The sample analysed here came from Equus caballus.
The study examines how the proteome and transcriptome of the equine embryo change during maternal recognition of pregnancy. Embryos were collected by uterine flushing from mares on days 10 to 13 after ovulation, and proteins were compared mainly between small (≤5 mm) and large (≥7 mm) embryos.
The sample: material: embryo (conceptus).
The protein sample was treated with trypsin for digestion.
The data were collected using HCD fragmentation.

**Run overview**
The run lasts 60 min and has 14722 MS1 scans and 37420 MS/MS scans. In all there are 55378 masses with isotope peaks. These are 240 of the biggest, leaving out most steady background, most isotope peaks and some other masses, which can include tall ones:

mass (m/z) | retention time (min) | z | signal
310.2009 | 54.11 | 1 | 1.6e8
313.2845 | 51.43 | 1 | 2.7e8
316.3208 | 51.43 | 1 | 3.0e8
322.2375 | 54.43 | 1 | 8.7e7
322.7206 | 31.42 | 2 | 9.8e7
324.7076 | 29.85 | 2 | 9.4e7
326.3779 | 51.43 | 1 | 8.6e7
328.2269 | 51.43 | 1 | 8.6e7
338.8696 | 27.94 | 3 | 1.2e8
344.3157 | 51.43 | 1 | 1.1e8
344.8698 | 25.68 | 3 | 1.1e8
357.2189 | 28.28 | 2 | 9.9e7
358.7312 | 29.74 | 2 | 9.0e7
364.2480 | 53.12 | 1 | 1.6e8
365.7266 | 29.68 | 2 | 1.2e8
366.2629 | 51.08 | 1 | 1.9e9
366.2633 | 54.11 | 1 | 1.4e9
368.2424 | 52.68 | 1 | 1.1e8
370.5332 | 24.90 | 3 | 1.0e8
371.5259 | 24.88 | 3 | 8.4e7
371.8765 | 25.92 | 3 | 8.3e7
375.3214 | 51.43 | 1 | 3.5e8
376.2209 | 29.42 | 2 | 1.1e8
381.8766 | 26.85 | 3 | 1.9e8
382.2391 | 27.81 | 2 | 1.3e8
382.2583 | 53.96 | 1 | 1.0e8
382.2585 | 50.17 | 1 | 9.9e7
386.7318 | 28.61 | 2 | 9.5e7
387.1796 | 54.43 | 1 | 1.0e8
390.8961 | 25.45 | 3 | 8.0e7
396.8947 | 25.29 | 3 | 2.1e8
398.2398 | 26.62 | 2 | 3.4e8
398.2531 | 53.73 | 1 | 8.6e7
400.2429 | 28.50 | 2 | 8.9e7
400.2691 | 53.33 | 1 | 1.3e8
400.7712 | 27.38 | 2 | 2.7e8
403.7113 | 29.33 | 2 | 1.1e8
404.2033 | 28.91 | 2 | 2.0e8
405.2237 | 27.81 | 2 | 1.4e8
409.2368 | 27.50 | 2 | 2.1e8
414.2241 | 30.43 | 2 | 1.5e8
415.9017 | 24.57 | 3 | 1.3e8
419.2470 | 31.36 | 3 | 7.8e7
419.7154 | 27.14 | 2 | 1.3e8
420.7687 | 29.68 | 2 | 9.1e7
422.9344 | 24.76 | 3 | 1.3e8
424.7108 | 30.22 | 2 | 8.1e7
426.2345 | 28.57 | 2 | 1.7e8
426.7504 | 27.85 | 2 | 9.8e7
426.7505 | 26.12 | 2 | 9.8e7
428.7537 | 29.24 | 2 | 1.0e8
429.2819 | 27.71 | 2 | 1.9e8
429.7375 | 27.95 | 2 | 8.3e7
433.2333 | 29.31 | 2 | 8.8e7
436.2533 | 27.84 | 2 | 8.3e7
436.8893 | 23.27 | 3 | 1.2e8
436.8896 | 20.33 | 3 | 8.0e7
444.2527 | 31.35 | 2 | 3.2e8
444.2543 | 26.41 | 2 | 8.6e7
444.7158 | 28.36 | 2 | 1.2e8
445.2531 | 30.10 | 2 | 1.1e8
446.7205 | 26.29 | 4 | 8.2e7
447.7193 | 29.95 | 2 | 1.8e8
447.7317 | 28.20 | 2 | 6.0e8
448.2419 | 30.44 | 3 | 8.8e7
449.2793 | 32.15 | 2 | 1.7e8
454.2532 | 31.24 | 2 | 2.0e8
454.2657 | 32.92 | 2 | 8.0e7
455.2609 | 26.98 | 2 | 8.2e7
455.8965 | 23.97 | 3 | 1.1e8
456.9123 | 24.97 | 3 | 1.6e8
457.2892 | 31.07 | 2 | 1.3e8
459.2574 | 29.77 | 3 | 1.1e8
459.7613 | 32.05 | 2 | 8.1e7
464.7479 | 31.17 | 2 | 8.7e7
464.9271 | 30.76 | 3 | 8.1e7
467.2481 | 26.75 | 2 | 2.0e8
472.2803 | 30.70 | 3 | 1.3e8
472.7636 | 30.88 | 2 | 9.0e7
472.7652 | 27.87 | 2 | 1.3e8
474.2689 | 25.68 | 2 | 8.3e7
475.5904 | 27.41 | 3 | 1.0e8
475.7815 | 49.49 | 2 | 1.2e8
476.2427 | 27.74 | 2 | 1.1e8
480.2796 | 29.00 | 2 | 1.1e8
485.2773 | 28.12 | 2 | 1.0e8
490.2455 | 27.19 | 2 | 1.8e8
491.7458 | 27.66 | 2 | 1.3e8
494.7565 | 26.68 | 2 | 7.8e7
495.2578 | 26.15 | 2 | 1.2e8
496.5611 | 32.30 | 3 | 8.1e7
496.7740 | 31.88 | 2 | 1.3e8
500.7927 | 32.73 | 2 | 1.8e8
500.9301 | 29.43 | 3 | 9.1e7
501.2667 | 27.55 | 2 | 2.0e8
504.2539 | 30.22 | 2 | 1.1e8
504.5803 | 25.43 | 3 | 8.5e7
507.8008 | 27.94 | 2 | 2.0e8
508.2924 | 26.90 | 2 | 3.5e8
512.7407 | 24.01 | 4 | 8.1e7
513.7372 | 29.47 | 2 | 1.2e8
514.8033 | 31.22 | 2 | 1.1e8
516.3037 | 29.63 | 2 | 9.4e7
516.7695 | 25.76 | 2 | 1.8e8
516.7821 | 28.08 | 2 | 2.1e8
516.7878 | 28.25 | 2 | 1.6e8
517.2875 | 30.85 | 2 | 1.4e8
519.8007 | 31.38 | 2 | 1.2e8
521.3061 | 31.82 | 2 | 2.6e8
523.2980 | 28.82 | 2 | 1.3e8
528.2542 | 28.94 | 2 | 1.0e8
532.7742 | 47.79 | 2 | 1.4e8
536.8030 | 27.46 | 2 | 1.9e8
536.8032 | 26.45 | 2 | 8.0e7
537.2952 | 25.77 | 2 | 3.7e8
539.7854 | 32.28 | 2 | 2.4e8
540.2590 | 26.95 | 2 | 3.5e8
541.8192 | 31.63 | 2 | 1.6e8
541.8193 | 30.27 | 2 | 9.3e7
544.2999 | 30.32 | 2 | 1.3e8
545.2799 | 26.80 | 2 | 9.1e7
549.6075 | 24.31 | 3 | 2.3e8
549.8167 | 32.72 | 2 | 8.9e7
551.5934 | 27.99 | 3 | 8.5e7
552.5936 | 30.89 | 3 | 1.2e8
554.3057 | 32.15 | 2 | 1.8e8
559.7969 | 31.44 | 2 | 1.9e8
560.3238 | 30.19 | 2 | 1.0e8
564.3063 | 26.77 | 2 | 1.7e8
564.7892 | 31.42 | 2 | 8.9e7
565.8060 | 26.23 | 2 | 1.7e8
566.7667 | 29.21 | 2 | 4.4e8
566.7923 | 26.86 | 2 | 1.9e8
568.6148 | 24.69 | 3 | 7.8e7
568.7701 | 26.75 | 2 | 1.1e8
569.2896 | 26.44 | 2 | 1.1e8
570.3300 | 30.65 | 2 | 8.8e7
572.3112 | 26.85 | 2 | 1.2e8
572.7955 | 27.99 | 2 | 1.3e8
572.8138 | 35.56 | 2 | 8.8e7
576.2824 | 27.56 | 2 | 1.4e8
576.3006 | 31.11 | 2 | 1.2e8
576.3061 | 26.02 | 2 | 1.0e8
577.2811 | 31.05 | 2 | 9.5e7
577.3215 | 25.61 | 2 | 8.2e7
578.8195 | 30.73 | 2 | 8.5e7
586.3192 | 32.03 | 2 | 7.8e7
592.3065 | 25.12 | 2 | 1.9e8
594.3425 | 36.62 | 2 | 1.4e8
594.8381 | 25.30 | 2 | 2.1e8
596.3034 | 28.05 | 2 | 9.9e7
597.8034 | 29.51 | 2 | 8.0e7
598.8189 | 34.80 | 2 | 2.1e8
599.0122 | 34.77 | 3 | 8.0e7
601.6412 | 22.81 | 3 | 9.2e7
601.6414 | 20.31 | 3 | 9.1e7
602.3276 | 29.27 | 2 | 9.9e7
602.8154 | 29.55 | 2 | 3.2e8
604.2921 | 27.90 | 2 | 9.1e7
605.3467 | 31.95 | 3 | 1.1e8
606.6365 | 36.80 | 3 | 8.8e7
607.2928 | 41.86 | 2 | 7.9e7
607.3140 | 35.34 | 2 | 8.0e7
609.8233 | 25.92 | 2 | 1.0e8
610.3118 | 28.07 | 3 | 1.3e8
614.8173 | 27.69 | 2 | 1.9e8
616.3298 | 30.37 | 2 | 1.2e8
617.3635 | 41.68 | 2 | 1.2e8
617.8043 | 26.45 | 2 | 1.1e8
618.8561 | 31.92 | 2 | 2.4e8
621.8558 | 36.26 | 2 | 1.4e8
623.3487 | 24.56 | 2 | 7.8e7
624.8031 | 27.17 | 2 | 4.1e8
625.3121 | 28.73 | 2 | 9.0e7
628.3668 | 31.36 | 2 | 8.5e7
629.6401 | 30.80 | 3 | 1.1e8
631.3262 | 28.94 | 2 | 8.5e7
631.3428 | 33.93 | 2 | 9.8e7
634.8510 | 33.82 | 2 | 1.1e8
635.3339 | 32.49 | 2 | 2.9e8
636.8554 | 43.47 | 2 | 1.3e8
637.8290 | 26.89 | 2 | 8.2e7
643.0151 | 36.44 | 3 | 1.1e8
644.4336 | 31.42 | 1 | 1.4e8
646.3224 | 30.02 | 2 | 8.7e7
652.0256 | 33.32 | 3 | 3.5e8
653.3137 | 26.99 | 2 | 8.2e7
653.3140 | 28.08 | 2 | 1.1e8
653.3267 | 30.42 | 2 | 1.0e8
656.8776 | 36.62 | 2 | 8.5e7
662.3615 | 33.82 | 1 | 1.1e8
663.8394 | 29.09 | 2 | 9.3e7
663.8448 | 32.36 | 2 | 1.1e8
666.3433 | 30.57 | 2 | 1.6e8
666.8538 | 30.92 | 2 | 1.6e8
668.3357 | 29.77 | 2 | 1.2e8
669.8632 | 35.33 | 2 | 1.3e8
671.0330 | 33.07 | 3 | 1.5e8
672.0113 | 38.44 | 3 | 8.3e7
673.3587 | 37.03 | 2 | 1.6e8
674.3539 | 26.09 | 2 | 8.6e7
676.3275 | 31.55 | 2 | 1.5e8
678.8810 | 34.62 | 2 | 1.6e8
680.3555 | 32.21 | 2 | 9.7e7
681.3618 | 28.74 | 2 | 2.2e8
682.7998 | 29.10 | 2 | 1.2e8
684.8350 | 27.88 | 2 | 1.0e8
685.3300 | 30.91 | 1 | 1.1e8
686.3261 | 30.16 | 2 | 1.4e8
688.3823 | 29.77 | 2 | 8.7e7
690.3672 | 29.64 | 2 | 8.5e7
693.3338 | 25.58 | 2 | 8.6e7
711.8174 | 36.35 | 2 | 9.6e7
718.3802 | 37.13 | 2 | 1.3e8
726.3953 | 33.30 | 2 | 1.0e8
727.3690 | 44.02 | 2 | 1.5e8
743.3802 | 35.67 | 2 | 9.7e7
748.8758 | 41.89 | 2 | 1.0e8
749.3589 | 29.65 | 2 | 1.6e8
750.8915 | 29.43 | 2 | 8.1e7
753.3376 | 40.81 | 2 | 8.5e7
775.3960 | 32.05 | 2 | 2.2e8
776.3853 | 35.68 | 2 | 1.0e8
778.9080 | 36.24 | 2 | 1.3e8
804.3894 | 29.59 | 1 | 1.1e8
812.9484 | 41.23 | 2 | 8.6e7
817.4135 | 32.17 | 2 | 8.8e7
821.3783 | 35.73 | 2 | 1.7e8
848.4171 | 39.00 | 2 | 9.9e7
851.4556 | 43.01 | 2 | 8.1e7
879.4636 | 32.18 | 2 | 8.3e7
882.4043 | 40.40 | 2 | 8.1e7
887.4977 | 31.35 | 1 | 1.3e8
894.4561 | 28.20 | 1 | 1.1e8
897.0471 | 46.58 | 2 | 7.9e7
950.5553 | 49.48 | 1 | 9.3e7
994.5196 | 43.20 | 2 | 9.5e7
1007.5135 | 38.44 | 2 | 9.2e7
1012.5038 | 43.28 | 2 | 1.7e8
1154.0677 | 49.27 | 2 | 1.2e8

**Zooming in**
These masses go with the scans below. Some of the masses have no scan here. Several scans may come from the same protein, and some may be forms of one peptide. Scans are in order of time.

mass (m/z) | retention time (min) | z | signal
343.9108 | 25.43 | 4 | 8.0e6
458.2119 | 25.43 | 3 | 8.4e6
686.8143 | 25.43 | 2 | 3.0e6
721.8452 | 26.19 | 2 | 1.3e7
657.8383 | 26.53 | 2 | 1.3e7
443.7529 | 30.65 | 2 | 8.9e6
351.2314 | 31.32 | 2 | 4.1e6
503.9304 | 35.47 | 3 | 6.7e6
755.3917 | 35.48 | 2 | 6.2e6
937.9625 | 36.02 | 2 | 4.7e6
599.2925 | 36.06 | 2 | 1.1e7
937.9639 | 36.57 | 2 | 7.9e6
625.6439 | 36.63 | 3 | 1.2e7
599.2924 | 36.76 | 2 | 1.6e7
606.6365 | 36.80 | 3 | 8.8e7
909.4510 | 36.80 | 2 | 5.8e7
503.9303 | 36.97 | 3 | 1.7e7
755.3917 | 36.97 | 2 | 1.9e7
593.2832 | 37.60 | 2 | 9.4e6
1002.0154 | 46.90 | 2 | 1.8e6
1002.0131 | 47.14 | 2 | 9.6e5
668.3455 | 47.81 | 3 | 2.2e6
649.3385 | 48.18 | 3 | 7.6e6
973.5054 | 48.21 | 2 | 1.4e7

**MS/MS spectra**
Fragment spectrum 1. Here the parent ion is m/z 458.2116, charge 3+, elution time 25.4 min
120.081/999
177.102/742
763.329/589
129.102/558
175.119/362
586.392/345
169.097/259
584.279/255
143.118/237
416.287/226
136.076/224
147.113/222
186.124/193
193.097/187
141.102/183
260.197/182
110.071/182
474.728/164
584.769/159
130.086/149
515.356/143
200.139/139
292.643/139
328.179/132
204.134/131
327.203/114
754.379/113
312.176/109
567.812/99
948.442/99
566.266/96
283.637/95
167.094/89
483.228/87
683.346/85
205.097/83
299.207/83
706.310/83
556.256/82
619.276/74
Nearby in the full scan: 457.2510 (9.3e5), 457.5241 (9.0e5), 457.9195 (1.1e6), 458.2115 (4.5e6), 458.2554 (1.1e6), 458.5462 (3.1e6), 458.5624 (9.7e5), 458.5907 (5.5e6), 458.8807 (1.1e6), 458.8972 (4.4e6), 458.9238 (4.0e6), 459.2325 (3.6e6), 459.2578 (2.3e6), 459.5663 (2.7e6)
Fragment assignments: 175.119 y1, 312.176 y2, 619.276 y4, 706.310 y5, 763.329 y6, 948.442 y7, 474.728 y7^2, 556.256 y8^2, 584.769 y9^2, 205.097 b2, 177.102 a2, 110.071 Imm-H, 120.081 Imm-F, 136.076 Imm-Y
Top candidate: GFGYK[Carbamidomethyl]GSC[Carbamidomethyl]FHR - 0.90
From: Peptidyl-prolyl cis-trans isomerase (PPIA, F6X6A6)

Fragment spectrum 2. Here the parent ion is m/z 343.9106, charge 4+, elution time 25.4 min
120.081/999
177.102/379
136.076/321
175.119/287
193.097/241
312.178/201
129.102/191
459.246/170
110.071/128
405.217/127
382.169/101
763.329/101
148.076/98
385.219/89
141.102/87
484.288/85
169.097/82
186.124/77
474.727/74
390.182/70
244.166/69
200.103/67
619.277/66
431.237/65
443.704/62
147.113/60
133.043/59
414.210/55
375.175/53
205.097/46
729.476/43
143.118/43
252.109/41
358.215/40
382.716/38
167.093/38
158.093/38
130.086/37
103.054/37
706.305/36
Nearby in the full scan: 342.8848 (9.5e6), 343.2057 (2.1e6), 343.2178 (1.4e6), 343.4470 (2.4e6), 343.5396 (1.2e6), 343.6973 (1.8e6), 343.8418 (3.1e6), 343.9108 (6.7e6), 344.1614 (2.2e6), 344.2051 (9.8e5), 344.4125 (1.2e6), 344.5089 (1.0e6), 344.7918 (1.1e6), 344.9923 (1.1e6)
The same neutral mass as scan 1, at another charge and at about the same time. Recurring here: scan 1's b2, y1, y2, y4, y5, y6 and y7^2.
Fragment assignments: 175.119 y1, 312.178 y2, 459.246 y3, 619.277 y4, 706.305 y5, 763.329 y6, 382.169 y6^2, 474.727 y7^2, 390.182 y9^3, 205.097 b2, 158.093 y1-NH3, 177.102 a2, 110.071 Imm-H, 120.081 Imm-F, 133.043 Imm-C(cam), 136.076 Imm-Y
Top candidate: GFGYK[Carbamidomethyl]GSC[Carbamidomethyl]FHR - 0.80; or [Carbamidomethyl]-GFGYKGSC[Carbamidomethyl]FHR - 0.10
From: Peptidyl-prolyl cis-trans isomerase (PPIA, F6X6A6)

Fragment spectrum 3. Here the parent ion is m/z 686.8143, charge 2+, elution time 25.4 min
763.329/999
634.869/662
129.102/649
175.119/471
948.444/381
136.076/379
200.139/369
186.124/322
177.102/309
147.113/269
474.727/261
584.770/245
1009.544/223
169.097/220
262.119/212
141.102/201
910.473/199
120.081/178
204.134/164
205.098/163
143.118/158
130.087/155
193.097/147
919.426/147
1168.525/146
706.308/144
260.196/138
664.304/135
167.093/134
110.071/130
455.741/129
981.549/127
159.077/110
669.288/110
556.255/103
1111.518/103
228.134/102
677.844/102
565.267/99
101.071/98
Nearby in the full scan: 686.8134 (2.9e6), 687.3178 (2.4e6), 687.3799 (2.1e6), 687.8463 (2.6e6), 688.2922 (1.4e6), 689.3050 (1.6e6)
The same neutral mass as scan 1, in a different charge state and at about the same time. Recurring here: that scan's b2, y1, y5, y6, y7, y7^2, y8^2 and y9^2.
Fragment assignments: 175.119 y1, 706.308 y5, 763.329 y6, 948.444 y7, 474.727 y7^2, 1111.518 y8, 556.255 y8^2, 1168.525 y9, 584.770 y9^2, 205.098 b2, 262.119 b3, 177.102 a2, 110.071 Imm-H, 120.081 Imm-F, 136.076 Imm-Y
Top candidate: GFGYK[Carbamidomethyl]GSC[Carbamidomethyl]FHR - 0.90
From: Peptidyl-prolyl cis-trans isomerase (PPIA, F6X6A6)

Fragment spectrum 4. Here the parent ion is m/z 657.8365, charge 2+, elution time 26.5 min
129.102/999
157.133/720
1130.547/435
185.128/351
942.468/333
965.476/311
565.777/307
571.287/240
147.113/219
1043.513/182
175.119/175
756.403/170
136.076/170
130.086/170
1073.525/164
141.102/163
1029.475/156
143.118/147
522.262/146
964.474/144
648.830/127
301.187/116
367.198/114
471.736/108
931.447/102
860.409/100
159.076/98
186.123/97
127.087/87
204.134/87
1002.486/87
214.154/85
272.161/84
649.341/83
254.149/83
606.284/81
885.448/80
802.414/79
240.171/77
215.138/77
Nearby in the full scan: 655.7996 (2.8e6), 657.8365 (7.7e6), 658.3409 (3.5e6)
Fragment assignments: 147.113 y1, 367.198 y3, 571.287 y5, 756.403 y6, 885.448 y7, 942.468 y8, 471.736 y8^2, 1043.513 y9, 522.262 y9^2, 1130.547 y10, 565.777 y10^2, 185.128 b2, 272.161 b3, 129.102 y1-H2O, 130.086 y1-NH3, 254.149 b3-H2O, 931.447 b9-NH3, 157.133 a2, 648.830 p-H2O^2, 159.076 internal-TG, 136.076 Imm-Y
Top candidate: ALSTGEK[Carbamidomethyl]GFGYK - 0.70
From: Peptidyl-prolyl cis-trans isomerase (PPIA, F6X6A6), if the peptide is right

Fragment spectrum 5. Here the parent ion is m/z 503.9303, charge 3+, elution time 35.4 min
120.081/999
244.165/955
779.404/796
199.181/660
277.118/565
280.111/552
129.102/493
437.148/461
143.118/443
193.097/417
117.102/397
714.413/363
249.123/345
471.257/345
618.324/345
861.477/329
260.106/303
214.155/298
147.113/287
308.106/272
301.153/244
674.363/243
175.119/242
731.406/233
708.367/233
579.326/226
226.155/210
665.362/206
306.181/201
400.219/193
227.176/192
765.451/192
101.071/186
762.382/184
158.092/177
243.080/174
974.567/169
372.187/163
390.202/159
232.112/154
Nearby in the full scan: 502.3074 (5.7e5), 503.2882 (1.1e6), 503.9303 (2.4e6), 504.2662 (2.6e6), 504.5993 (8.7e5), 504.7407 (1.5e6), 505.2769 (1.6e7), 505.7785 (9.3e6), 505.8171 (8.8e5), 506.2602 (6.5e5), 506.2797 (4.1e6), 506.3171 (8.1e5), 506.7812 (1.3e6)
Fragment assignments: 147.113 y1, 244.165 y2, 714.413 y6, 861.477 y7, 974.567 y8, 260.106 b2, 129.102 y1-H2O, 226.155 y2-H2O, 232.112 a2, 372.187 internal-AD[Carbamidomethyl]K, 390.202 internal-FEL, 400.219 internal-D[Carbamidomethyl]KV, 437.148 internal-C[Carbamidomethyl]FE, 471.257 internal-AD[Carbamidomethyl]KV, 120.081 Imm-F
Top candidate: VC[Carbamidomethyl]FELFAD[Carbamidomethyl]KVPK - 0.55; or VC[Carbamidomethyl]FELFADK[Carbamidomethyl]VPK - 0.20
From: Peptidyl-prolyl cis-trans isomerase (PPIA, F6X6A6), if the peptide is right

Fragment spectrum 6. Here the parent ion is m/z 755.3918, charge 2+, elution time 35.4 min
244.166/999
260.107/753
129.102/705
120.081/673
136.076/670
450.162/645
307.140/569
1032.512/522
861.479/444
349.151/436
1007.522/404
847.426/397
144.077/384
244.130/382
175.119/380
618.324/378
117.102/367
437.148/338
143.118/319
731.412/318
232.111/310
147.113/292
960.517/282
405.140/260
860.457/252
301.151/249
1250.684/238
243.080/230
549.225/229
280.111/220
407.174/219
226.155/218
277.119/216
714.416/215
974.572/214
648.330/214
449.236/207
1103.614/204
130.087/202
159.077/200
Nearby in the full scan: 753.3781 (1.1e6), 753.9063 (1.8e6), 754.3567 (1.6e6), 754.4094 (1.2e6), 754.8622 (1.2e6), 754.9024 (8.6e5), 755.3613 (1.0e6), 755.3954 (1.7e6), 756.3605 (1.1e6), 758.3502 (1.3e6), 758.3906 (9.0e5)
Fragment assignments: 147.113 y1, 244.166 y2, 714.416 y6, 861.479 y7, 974.572 y8, 1103.614 y9, 1250.684 y10, 260.107 b2, 407.174 b3, 129.102 y1-H2O, 130.087 y1-NH3, 226.155 y2-H2O, 232.111 a2, 437.148 internal-C[Carbamidomethyl]FE, 120.081 Imm-F
Top candidate: VC[Carbamidomethyl]FELFAD[Carbamidomethyl]KVPK - 0.55; or VC[Carbamidomethyl]FELFADK[Carbamidomethyl]VPK - 0.20
From: Peptidyl-prolyl cis-trans isomerase (PPIA, F6X6A6), if the peptide is right

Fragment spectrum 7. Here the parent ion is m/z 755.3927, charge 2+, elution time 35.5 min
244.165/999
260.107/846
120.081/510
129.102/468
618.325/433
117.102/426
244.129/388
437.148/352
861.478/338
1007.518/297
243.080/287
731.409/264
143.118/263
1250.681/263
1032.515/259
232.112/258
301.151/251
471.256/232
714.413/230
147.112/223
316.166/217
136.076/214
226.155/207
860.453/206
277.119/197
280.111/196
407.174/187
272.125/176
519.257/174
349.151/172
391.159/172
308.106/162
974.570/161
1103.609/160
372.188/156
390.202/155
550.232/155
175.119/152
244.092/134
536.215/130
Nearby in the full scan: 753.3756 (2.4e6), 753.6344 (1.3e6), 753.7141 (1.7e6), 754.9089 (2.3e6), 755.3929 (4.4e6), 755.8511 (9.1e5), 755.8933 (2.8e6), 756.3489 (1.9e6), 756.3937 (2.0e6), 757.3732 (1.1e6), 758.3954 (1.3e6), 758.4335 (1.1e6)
Fragment assignments: 147.112 y1, 244.165 y2, 714.413 y6, 861.478 y7, 974.570 y8, 1103.609 y9, 1250.681 y10, 260.107 b2, 407.174 b3, 536.215 b4, 129.102 y1-H2O, 226.155 y2-H2O, 232.112 a2, 372.188 internal-AD[Carbamidomethyl]K, 390.202 internal-FEL, 391.159 internal-FAD[Carbamidomethyl], 437.148 internal-C[Carbamidomethyl]FE, 471.256 internal-AD[Carbamidomethyl]KV, 519.257 internal-FAD[Carbamidomethyl]K, 550.232 internal-C[Carbamidomethyl]FEL, 120.081 Imm-F
Top candidate: VC[Carbamidomethyl]FELFAD[Carbamidomethyl]KVPK - 0.55; or VC[Carbamidomethyl]FELFADK[Carbamidomethyl]VPK - 0.20
From: Peptidyl-prolyl cis-trans isomerase (PPIA, F6X6A6), if the peptide is right

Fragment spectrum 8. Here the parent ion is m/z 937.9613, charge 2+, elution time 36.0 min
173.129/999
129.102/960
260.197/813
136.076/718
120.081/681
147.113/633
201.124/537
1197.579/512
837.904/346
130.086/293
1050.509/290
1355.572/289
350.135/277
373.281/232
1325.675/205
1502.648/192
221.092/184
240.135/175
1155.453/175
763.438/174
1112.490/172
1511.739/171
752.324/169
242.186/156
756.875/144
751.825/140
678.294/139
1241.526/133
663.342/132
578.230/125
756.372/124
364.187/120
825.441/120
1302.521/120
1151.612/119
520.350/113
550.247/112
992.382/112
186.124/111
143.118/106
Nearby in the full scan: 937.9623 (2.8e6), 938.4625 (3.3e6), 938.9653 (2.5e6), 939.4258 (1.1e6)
Fragment assignments: 147.113 y1, 260.197 y2, 373.281 y3, 520.350 y4, 763.438 y6, 1050.509 y8, 1197.579 y9, 1325.675 y10, 663.342 y10^2, 1511.739 y12, 756.372 y12^2, 837.904 y13^2, 201.124 b2, 364.187 b3, 550.247 b5, 1112.490 b9, 1241.526 b10, 1355.572 b11, 678.294 b11^2, 1502.648 b12, 751.825 b12^2, 129.102 y1-H2O, 130.086 y1-NH3, 242.186 y2-H2O, 173.129 a2, 221.092 internal-YG, 350.135 internal-YGE, 120.081 Imm-F, 136.076 Imm-Y, 752.324 b12^2 13C, 756.875 y12^2 13C
Top candidate: SIYGEKFD[Carbamidomethyl]DENFILK - 0.40; or SIYGEKFDD[Carbamidomethyl]ENFILK - 0.35
From: Peptidyl-prolyl cis-trans isomerase (PPIA, F6X6A6), if the peptide is right

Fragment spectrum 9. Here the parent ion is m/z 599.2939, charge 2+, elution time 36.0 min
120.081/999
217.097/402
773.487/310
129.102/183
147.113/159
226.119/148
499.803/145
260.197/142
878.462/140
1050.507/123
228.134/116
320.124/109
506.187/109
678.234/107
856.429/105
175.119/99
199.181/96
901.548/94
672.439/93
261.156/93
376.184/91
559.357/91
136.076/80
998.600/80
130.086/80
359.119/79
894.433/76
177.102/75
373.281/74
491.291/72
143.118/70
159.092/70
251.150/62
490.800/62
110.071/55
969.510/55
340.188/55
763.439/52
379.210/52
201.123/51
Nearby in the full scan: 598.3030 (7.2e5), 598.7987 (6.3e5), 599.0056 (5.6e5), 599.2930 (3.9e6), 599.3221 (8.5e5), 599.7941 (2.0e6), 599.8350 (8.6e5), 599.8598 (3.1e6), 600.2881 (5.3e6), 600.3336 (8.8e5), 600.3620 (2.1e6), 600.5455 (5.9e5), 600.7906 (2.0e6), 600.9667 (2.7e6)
Fragment assignments: 147.113 y1, 260.197 y2, 373.281 y3, 763.439 y6, 878.462 y7, 1050.507 y8, 320.124 b2, 678.234 b5, 129.102 y1-H2O, 130.086 y1-NH3, 359.119 internal-DEN, 506.187 internal-DENF, 120.081 Imm-F
Top candidate: FD[Carbamidomethyl]DENFILK - 0.80; or [Carbamidomethyl]-FDDENFILK - 0.10
From: Peptidyl-prolyl cis-trans isomerase (PPIA, F6X6A6)

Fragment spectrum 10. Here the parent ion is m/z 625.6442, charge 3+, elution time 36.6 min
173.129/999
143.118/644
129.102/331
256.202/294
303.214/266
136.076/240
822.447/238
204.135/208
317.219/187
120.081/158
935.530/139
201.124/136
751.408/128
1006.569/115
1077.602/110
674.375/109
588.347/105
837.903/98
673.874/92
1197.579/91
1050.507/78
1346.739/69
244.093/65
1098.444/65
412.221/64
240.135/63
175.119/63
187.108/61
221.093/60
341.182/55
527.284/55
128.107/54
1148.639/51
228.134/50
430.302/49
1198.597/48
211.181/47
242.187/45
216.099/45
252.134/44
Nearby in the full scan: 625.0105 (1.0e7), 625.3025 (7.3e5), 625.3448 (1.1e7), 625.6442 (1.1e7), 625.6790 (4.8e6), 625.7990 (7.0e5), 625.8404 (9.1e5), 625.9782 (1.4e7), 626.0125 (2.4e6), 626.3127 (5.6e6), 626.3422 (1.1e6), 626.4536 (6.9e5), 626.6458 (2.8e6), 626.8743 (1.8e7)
Fragment assignments: no ion series assigned
Top candidate: unidentified

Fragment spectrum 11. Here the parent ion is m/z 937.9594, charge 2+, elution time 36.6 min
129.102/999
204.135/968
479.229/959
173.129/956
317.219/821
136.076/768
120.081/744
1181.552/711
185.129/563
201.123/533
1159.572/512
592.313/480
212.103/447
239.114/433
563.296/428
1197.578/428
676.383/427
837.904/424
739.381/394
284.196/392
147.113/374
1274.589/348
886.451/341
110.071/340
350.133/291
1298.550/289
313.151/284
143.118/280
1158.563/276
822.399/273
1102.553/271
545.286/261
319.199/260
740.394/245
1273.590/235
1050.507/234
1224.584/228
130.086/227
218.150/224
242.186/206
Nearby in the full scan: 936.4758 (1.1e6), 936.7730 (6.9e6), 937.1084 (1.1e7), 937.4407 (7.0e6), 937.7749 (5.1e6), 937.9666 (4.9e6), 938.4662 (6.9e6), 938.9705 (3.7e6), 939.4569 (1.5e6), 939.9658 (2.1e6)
Fragment assignments: no ion series assigned
Top candidate: not identified

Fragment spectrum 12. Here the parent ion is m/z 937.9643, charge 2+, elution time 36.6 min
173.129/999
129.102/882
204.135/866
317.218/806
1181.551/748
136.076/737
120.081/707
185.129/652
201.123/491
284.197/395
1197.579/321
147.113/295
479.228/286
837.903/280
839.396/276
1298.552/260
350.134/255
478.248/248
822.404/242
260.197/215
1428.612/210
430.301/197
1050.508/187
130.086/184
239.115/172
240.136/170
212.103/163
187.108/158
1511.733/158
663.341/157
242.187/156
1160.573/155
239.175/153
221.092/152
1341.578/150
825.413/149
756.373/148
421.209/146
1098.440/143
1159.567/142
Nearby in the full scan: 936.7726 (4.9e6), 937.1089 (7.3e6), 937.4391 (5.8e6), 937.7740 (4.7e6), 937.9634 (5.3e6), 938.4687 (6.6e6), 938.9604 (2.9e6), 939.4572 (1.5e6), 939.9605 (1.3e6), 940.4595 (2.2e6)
Fragment assignments: no ion series assigned
Top candidate: no reliable match

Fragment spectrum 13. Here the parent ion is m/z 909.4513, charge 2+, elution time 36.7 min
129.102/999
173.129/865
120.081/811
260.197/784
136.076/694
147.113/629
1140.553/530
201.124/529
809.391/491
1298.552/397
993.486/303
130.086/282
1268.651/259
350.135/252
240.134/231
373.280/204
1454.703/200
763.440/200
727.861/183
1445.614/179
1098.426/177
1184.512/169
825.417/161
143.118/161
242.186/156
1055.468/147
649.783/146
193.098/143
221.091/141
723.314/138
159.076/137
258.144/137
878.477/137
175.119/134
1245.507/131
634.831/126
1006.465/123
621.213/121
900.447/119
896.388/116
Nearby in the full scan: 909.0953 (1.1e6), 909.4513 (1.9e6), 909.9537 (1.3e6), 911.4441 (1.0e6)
Fragment assignments: 147.113 y1, 260.197 y2, 373.280 y3, 763.440 y6, 993.486 y8, 1140.553 y9, 1268.651 y10, 634.831 y10^2, 1454.703 y12, 727.861 y12^2, 809.391 y13^2, 201.124 b2, 825.417 b7, 1055.468 b9, 1184.512 b10, 1298.552 b11, 649.783 b11^2, 1445.614 b12, 723.314 b12^2, 129.102 y1-H2O, 130.086 y1-NH3, 242.186 y2-H2O, 173.129 a2, 900.447 p-H2O^2, 193.098 internal-YG-CO, 221.091 internal-YG, 240.134 internal-EK-H2O, 258.144 internal-EK, 350.135 internal-YGE, 120.081 Imm-F, 136.076 Imm-Y
Top candidate: SIYGEKFDDENFILK - 0.99
From: Peptidyl-prolyl cis-trans isomerase (PPIA, F6X6A6)

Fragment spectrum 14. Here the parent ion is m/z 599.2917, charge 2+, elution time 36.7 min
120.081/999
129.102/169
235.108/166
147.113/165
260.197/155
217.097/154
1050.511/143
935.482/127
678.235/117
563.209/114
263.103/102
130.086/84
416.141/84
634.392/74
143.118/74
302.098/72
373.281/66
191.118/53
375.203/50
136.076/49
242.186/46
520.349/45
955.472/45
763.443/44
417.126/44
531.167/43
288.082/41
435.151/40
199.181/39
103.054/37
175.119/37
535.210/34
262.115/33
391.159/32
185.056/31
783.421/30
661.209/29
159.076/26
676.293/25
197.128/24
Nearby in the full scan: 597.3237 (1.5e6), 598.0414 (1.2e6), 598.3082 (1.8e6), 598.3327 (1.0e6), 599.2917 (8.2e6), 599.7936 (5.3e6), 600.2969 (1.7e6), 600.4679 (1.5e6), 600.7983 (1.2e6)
Against scan 13, the neutral mass is about 620.32 Da lighter. Shared peaks include that scan's y1, y2 and y3. Shifted by that mass: scan 13's b9 to 435.151 (b3 here), b11 to 678.235 (b5 here).
Fragment assignments: 147.113 y1, 260.197 y2, 373.281 y3, 520.349 y4, 634.392 y5, 935.482 y7, 1050.511 y8, 263.103 b2, 435.151 b3, 678.235 b5, 129.102 y1-H2O, 130.086 y1-NH3, 242.186 y2-H2O, 661.209 b5-NH3, 235.108 a2, 288.082 internal-DD[Carbamidomethyl], 302.098 internal-D[Carbamidomethyl]E, 375.203 internal-NFI, 391.159 internal-ENF, 416.141 internal-D[Carbamidomethyl]EN, 417.126 internal-DD[Carbamidomethyl]E, 531.167 internal-DD[Carbamidomethyl]EN, 563.209 internal-D[Carbamidomethyl]ENF, 120.081 Imm-F
Top candidate: FDD[Carbamidomethyl]ENFILK - 0.75
From: Peptidyl-prolyl cis-trans isomerase (PPIA, F6X6A6), if the peptide is right

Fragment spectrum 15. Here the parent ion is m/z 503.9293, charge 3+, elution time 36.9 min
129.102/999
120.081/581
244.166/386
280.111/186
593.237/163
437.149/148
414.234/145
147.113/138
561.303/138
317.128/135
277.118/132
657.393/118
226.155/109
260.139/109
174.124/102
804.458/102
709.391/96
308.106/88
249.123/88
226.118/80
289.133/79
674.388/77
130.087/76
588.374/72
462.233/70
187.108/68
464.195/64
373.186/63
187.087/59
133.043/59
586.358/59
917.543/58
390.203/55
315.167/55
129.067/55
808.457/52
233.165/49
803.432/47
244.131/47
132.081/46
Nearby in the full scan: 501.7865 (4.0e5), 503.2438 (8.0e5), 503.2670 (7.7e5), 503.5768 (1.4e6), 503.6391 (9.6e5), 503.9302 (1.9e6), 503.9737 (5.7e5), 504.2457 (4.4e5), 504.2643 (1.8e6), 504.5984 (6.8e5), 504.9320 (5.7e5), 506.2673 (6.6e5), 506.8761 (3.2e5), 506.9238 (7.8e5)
Fragment assignments: 147.113 y1, 244.166 y2, 586.358 y5, 657.393 y6, 804.458 y7, 917.543 y8, 317.128 b2, 464.195 b3, 593.237 b4, 130.087 y1-NH3, 226.155 y2-H2O, 129.102 a1, 289.133 a2, 244.131 internal-DK, 249.123 internal-FE-CO, 277.118 internal-FE, 280.111 internal-C[Carbamidomethyl]F-CO, 308.106 internal-C[Carbamidomethyl]F, 315.167 internal-ADK, 390.203 internal-FEL, 414.234 internal-ADKV, 437.149 internal-C[Carbamidomethyl]FE, 462.233 internal-FADK, 120.081 Imm-F, 133.043 Imm-C(cam)
Top candidate: [Carbamidomethyl]-VC[Carbamidomethyl]FELFADKVPK - 0.90
From: Peptidyl-prolyl cis-trans isomerase (PPIA, F6X6A6)

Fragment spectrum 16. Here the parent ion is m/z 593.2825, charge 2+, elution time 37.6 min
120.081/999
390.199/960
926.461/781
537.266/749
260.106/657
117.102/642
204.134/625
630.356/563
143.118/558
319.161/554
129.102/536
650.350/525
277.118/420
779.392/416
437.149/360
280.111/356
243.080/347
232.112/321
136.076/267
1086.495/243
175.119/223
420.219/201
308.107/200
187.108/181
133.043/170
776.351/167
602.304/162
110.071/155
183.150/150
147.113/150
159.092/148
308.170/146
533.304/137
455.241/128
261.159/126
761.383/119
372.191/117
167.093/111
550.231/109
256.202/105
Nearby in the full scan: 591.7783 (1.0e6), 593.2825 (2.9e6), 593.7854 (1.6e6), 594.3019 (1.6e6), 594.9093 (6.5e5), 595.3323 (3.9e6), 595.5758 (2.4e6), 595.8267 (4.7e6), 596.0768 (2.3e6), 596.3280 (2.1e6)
Fragment assignments: 147.113 y1, 319.161 y2, 390.199 y3, 537.266 y4, 650.350 y5, 779.392 y6, 926.461 y7, 1086.495 y8, 260.106 b2, 129.102 y1-H2O, 372.191 y3-H2O, 761.383 y6-H2O, 232.112 a2, 261.159 internal-LF, 277.118 internal-FE, 280.111 internal-C[Carbamidomethyl]F-CO, 308.107 internal-C[Carbamidomethyl]F, 437.149 internal-C[Carbamidomethyl]FE, 550.231 internal-C[Carbamidomethyl]FEL, 120.081 Imm-F, 133.043 Imm-C(cam)
Top candidate: VC[Carbamidomethyl]FELFAD[Carbamidomethyl]K - 0.65; or VC[Carbamidomethyl]FELFADK[Carbamidomethyl] - 0.10
From: Peptidyl-prolyl cis-trans isomerase (PPIA, F6X6A6), if the peptide is right

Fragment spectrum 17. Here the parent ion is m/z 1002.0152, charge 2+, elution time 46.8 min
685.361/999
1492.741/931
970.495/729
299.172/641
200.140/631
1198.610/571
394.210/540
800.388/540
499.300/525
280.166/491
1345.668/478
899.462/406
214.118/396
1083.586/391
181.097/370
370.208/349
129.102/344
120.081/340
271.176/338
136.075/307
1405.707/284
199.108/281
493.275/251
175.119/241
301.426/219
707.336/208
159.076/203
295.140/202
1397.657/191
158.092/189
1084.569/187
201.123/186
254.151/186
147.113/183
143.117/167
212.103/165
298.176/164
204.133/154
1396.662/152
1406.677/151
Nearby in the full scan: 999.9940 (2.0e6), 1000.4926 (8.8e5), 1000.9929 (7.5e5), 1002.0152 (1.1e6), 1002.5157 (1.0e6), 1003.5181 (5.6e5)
Fragment assignments: no ion series assigned
Top candidate: unknown

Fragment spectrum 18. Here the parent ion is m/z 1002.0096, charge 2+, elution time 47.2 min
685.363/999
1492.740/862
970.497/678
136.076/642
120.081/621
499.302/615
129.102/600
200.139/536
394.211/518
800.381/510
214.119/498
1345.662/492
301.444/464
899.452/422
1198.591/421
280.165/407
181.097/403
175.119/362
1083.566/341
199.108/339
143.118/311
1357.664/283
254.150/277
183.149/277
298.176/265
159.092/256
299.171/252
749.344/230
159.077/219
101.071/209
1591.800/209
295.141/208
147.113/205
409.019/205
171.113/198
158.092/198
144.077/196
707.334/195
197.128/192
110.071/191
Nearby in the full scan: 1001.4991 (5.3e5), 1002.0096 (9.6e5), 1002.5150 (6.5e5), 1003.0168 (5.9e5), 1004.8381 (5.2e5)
Fragment assignments: no ion series assigned
Top candidate: no peptide assigned

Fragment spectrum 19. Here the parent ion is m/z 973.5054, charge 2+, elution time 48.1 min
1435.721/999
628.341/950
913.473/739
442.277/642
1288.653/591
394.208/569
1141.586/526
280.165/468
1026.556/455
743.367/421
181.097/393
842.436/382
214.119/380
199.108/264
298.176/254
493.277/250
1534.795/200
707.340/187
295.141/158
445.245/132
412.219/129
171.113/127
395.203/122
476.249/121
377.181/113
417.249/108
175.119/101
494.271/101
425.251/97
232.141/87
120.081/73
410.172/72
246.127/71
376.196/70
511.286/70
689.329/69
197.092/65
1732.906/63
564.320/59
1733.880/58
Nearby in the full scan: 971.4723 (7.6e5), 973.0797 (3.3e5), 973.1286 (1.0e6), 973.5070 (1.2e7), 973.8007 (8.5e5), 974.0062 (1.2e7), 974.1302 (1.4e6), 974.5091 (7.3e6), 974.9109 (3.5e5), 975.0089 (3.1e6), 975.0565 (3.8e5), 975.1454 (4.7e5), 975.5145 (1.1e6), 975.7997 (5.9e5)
Fragment assignments: 175.119 y1, 232.141 y2, 442.277 y4, 628.341 y6, 743.367 y7, 842.436 y8, 913.473 y9, 1026.556 y10, 1141.586 y11, 1288.653 y12, 1435.721 y13, 1534.795 y14, 214.119 b2, 412.219 b4, 511.286 b5, 425.251 y4-NH3, 197.092 b2-NH3, 394.208 b4-H2O, 493.277 b5-H2O, 171.113 internal-AV, 181.097 internal-PT-H2O, 199.108 internal-PT, 280.165 internal-PTV-H2O, 298.176 internal-PTV, 410.172 internal-FFD, 445.245 internal-PTVF, 707.340 internal-PTVFFD, 120.081 Imm-F
Top candidate: VNPTVFFDIAVDGEPLGR - 0.99
From: Peptidyl-prolyl cis-trans isomerase (PPIA, F6X6A6)

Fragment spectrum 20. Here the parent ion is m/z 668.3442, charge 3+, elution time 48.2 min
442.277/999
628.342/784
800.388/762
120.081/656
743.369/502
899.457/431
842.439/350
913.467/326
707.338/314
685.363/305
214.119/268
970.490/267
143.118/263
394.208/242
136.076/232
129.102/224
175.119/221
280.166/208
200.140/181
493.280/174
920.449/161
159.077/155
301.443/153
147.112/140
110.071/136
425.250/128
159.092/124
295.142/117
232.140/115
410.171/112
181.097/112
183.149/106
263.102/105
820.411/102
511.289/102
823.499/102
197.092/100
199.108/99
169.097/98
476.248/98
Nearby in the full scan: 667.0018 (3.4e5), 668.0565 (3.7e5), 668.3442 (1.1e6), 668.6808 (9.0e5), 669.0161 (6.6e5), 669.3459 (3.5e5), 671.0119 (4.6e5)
Fragment assignments: 175.119 y1, 232.140 y2, 442.277 y4, 628.342 y5, 685.363 y6, 800.388 y7, 899.457 y8, 970.490 y9, 214.119 b2, 511.289 b5, 920.449 b8, 425.250 y4-NH3, 197.092 b2-NH3, 394.208 b4-H2O, 493.280 b5-H2O, 181.097 internal-PT-H2O, 199.108 internal-PT, 263.102 internal-FD, 295.142 internal-FF, 410.171 internal-FFD, 707.338 internal-PTVFFD, 120.081 Imm-F
Top candidate: VNPTVFFDIAVDGE[Carbamidomethyl]PLGR - 0.40; or VNPTVFFDIAVD[Carbamidomethyl]GEPLGR - 0.30
From: Peptidyl-prolyl cis-trans isomerase (PPIA, F6X6A6), if the peptide is right

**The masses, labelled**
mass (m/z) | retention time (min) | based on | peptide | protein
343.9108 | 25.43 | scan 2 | GFGYK[Carbamidomethyl]GSC[Carbamidomethyl]FHR (site uncertain) | PPIA
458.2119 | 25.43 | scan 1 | GFGYK[Carbamidomethyl]GSC[Carbamidomethyl]FHR | PPIA
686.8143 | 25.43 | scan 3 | GFGYK[Carbamidomethyl]GSC[Carbamidomethyl]FHR | PPIA
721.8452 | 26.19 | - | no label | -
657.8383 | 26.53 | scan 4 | ALSTGEK[Carbamidomethyl]GFGYK (uncertain) | PPIA, if the peptide is right
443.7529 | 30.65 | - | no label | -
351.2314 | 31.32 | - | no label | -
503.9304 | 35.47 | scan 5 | VC[Carbamidomethyl]FELFAD[Carbamidomethyl]KVPK (uncertain) | PPIA, if the peptide is right
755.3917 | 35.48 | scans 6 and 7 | VC[Carbamidomethyl]FELFAD[Carbamidomethyl]KVPK (uncertain) | PPIA, if the peptide is right
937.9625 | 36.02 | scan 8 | SIYGEKFD[Carbamidomethyl]DENFILK (only a guess) | PPIA, if the peptide is right
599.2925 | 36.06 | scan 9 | FD[Carbamidomethyl]DENFILK (site uncertain) | PPIA
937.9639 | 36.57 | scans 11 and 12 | no label | -
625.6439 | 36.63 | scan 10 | no label | -
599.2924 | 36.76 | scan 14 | FDD[Carbamidomethyl]ENFILK (uncertain) | PPIA, if the peptide is right
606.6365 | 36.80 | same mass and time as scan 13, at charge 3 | SIYGEKFDDENFILK | PPIA
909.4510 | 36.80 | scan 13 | SIYGEKFDDENFILK | PPIA
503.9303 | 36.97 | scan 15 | [Carbamidomethyl]-VC[Carbamidomethyl]FELFADKVPK | PPIA
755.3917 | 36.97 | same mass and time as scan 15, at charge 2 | [Carbamidomethyl]-VC[Carbamidomethyl]FELFADKVPK | PPIA
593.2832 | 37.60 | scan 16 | VC[Carbamidomethyl]FELFAD[Carbamidomethyl]K (uncertain) | PPIA, if the peptide is right
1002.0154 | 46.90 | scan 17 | no label | -
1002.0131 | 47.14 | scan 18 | no label | -
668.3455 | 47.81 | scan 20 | VNPTVFFDIAVDGE[Carbamidomethyl]PLGR (only a guess) | PPIA, if the peptide is right
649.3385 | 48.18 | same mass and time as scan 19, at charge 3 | VNPTVFFDIAVDGEPLGR | PPIA
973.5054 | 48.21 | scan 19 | VNPTVFFDIAVDGEPLGR | PPIA

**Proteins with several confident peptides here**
- Scans 1, 2, 3, 9, 13, 15 and 19: 5 peptides of Peptidyl-prolyl cis-trans isomerase (PPIA, F6X6A6). These scans cover residues 2-31, 45-55 and 77-91 of its 164 residues. Scans 4, 5, 6, 7, 8, 14, 16 and 20 may belong here too.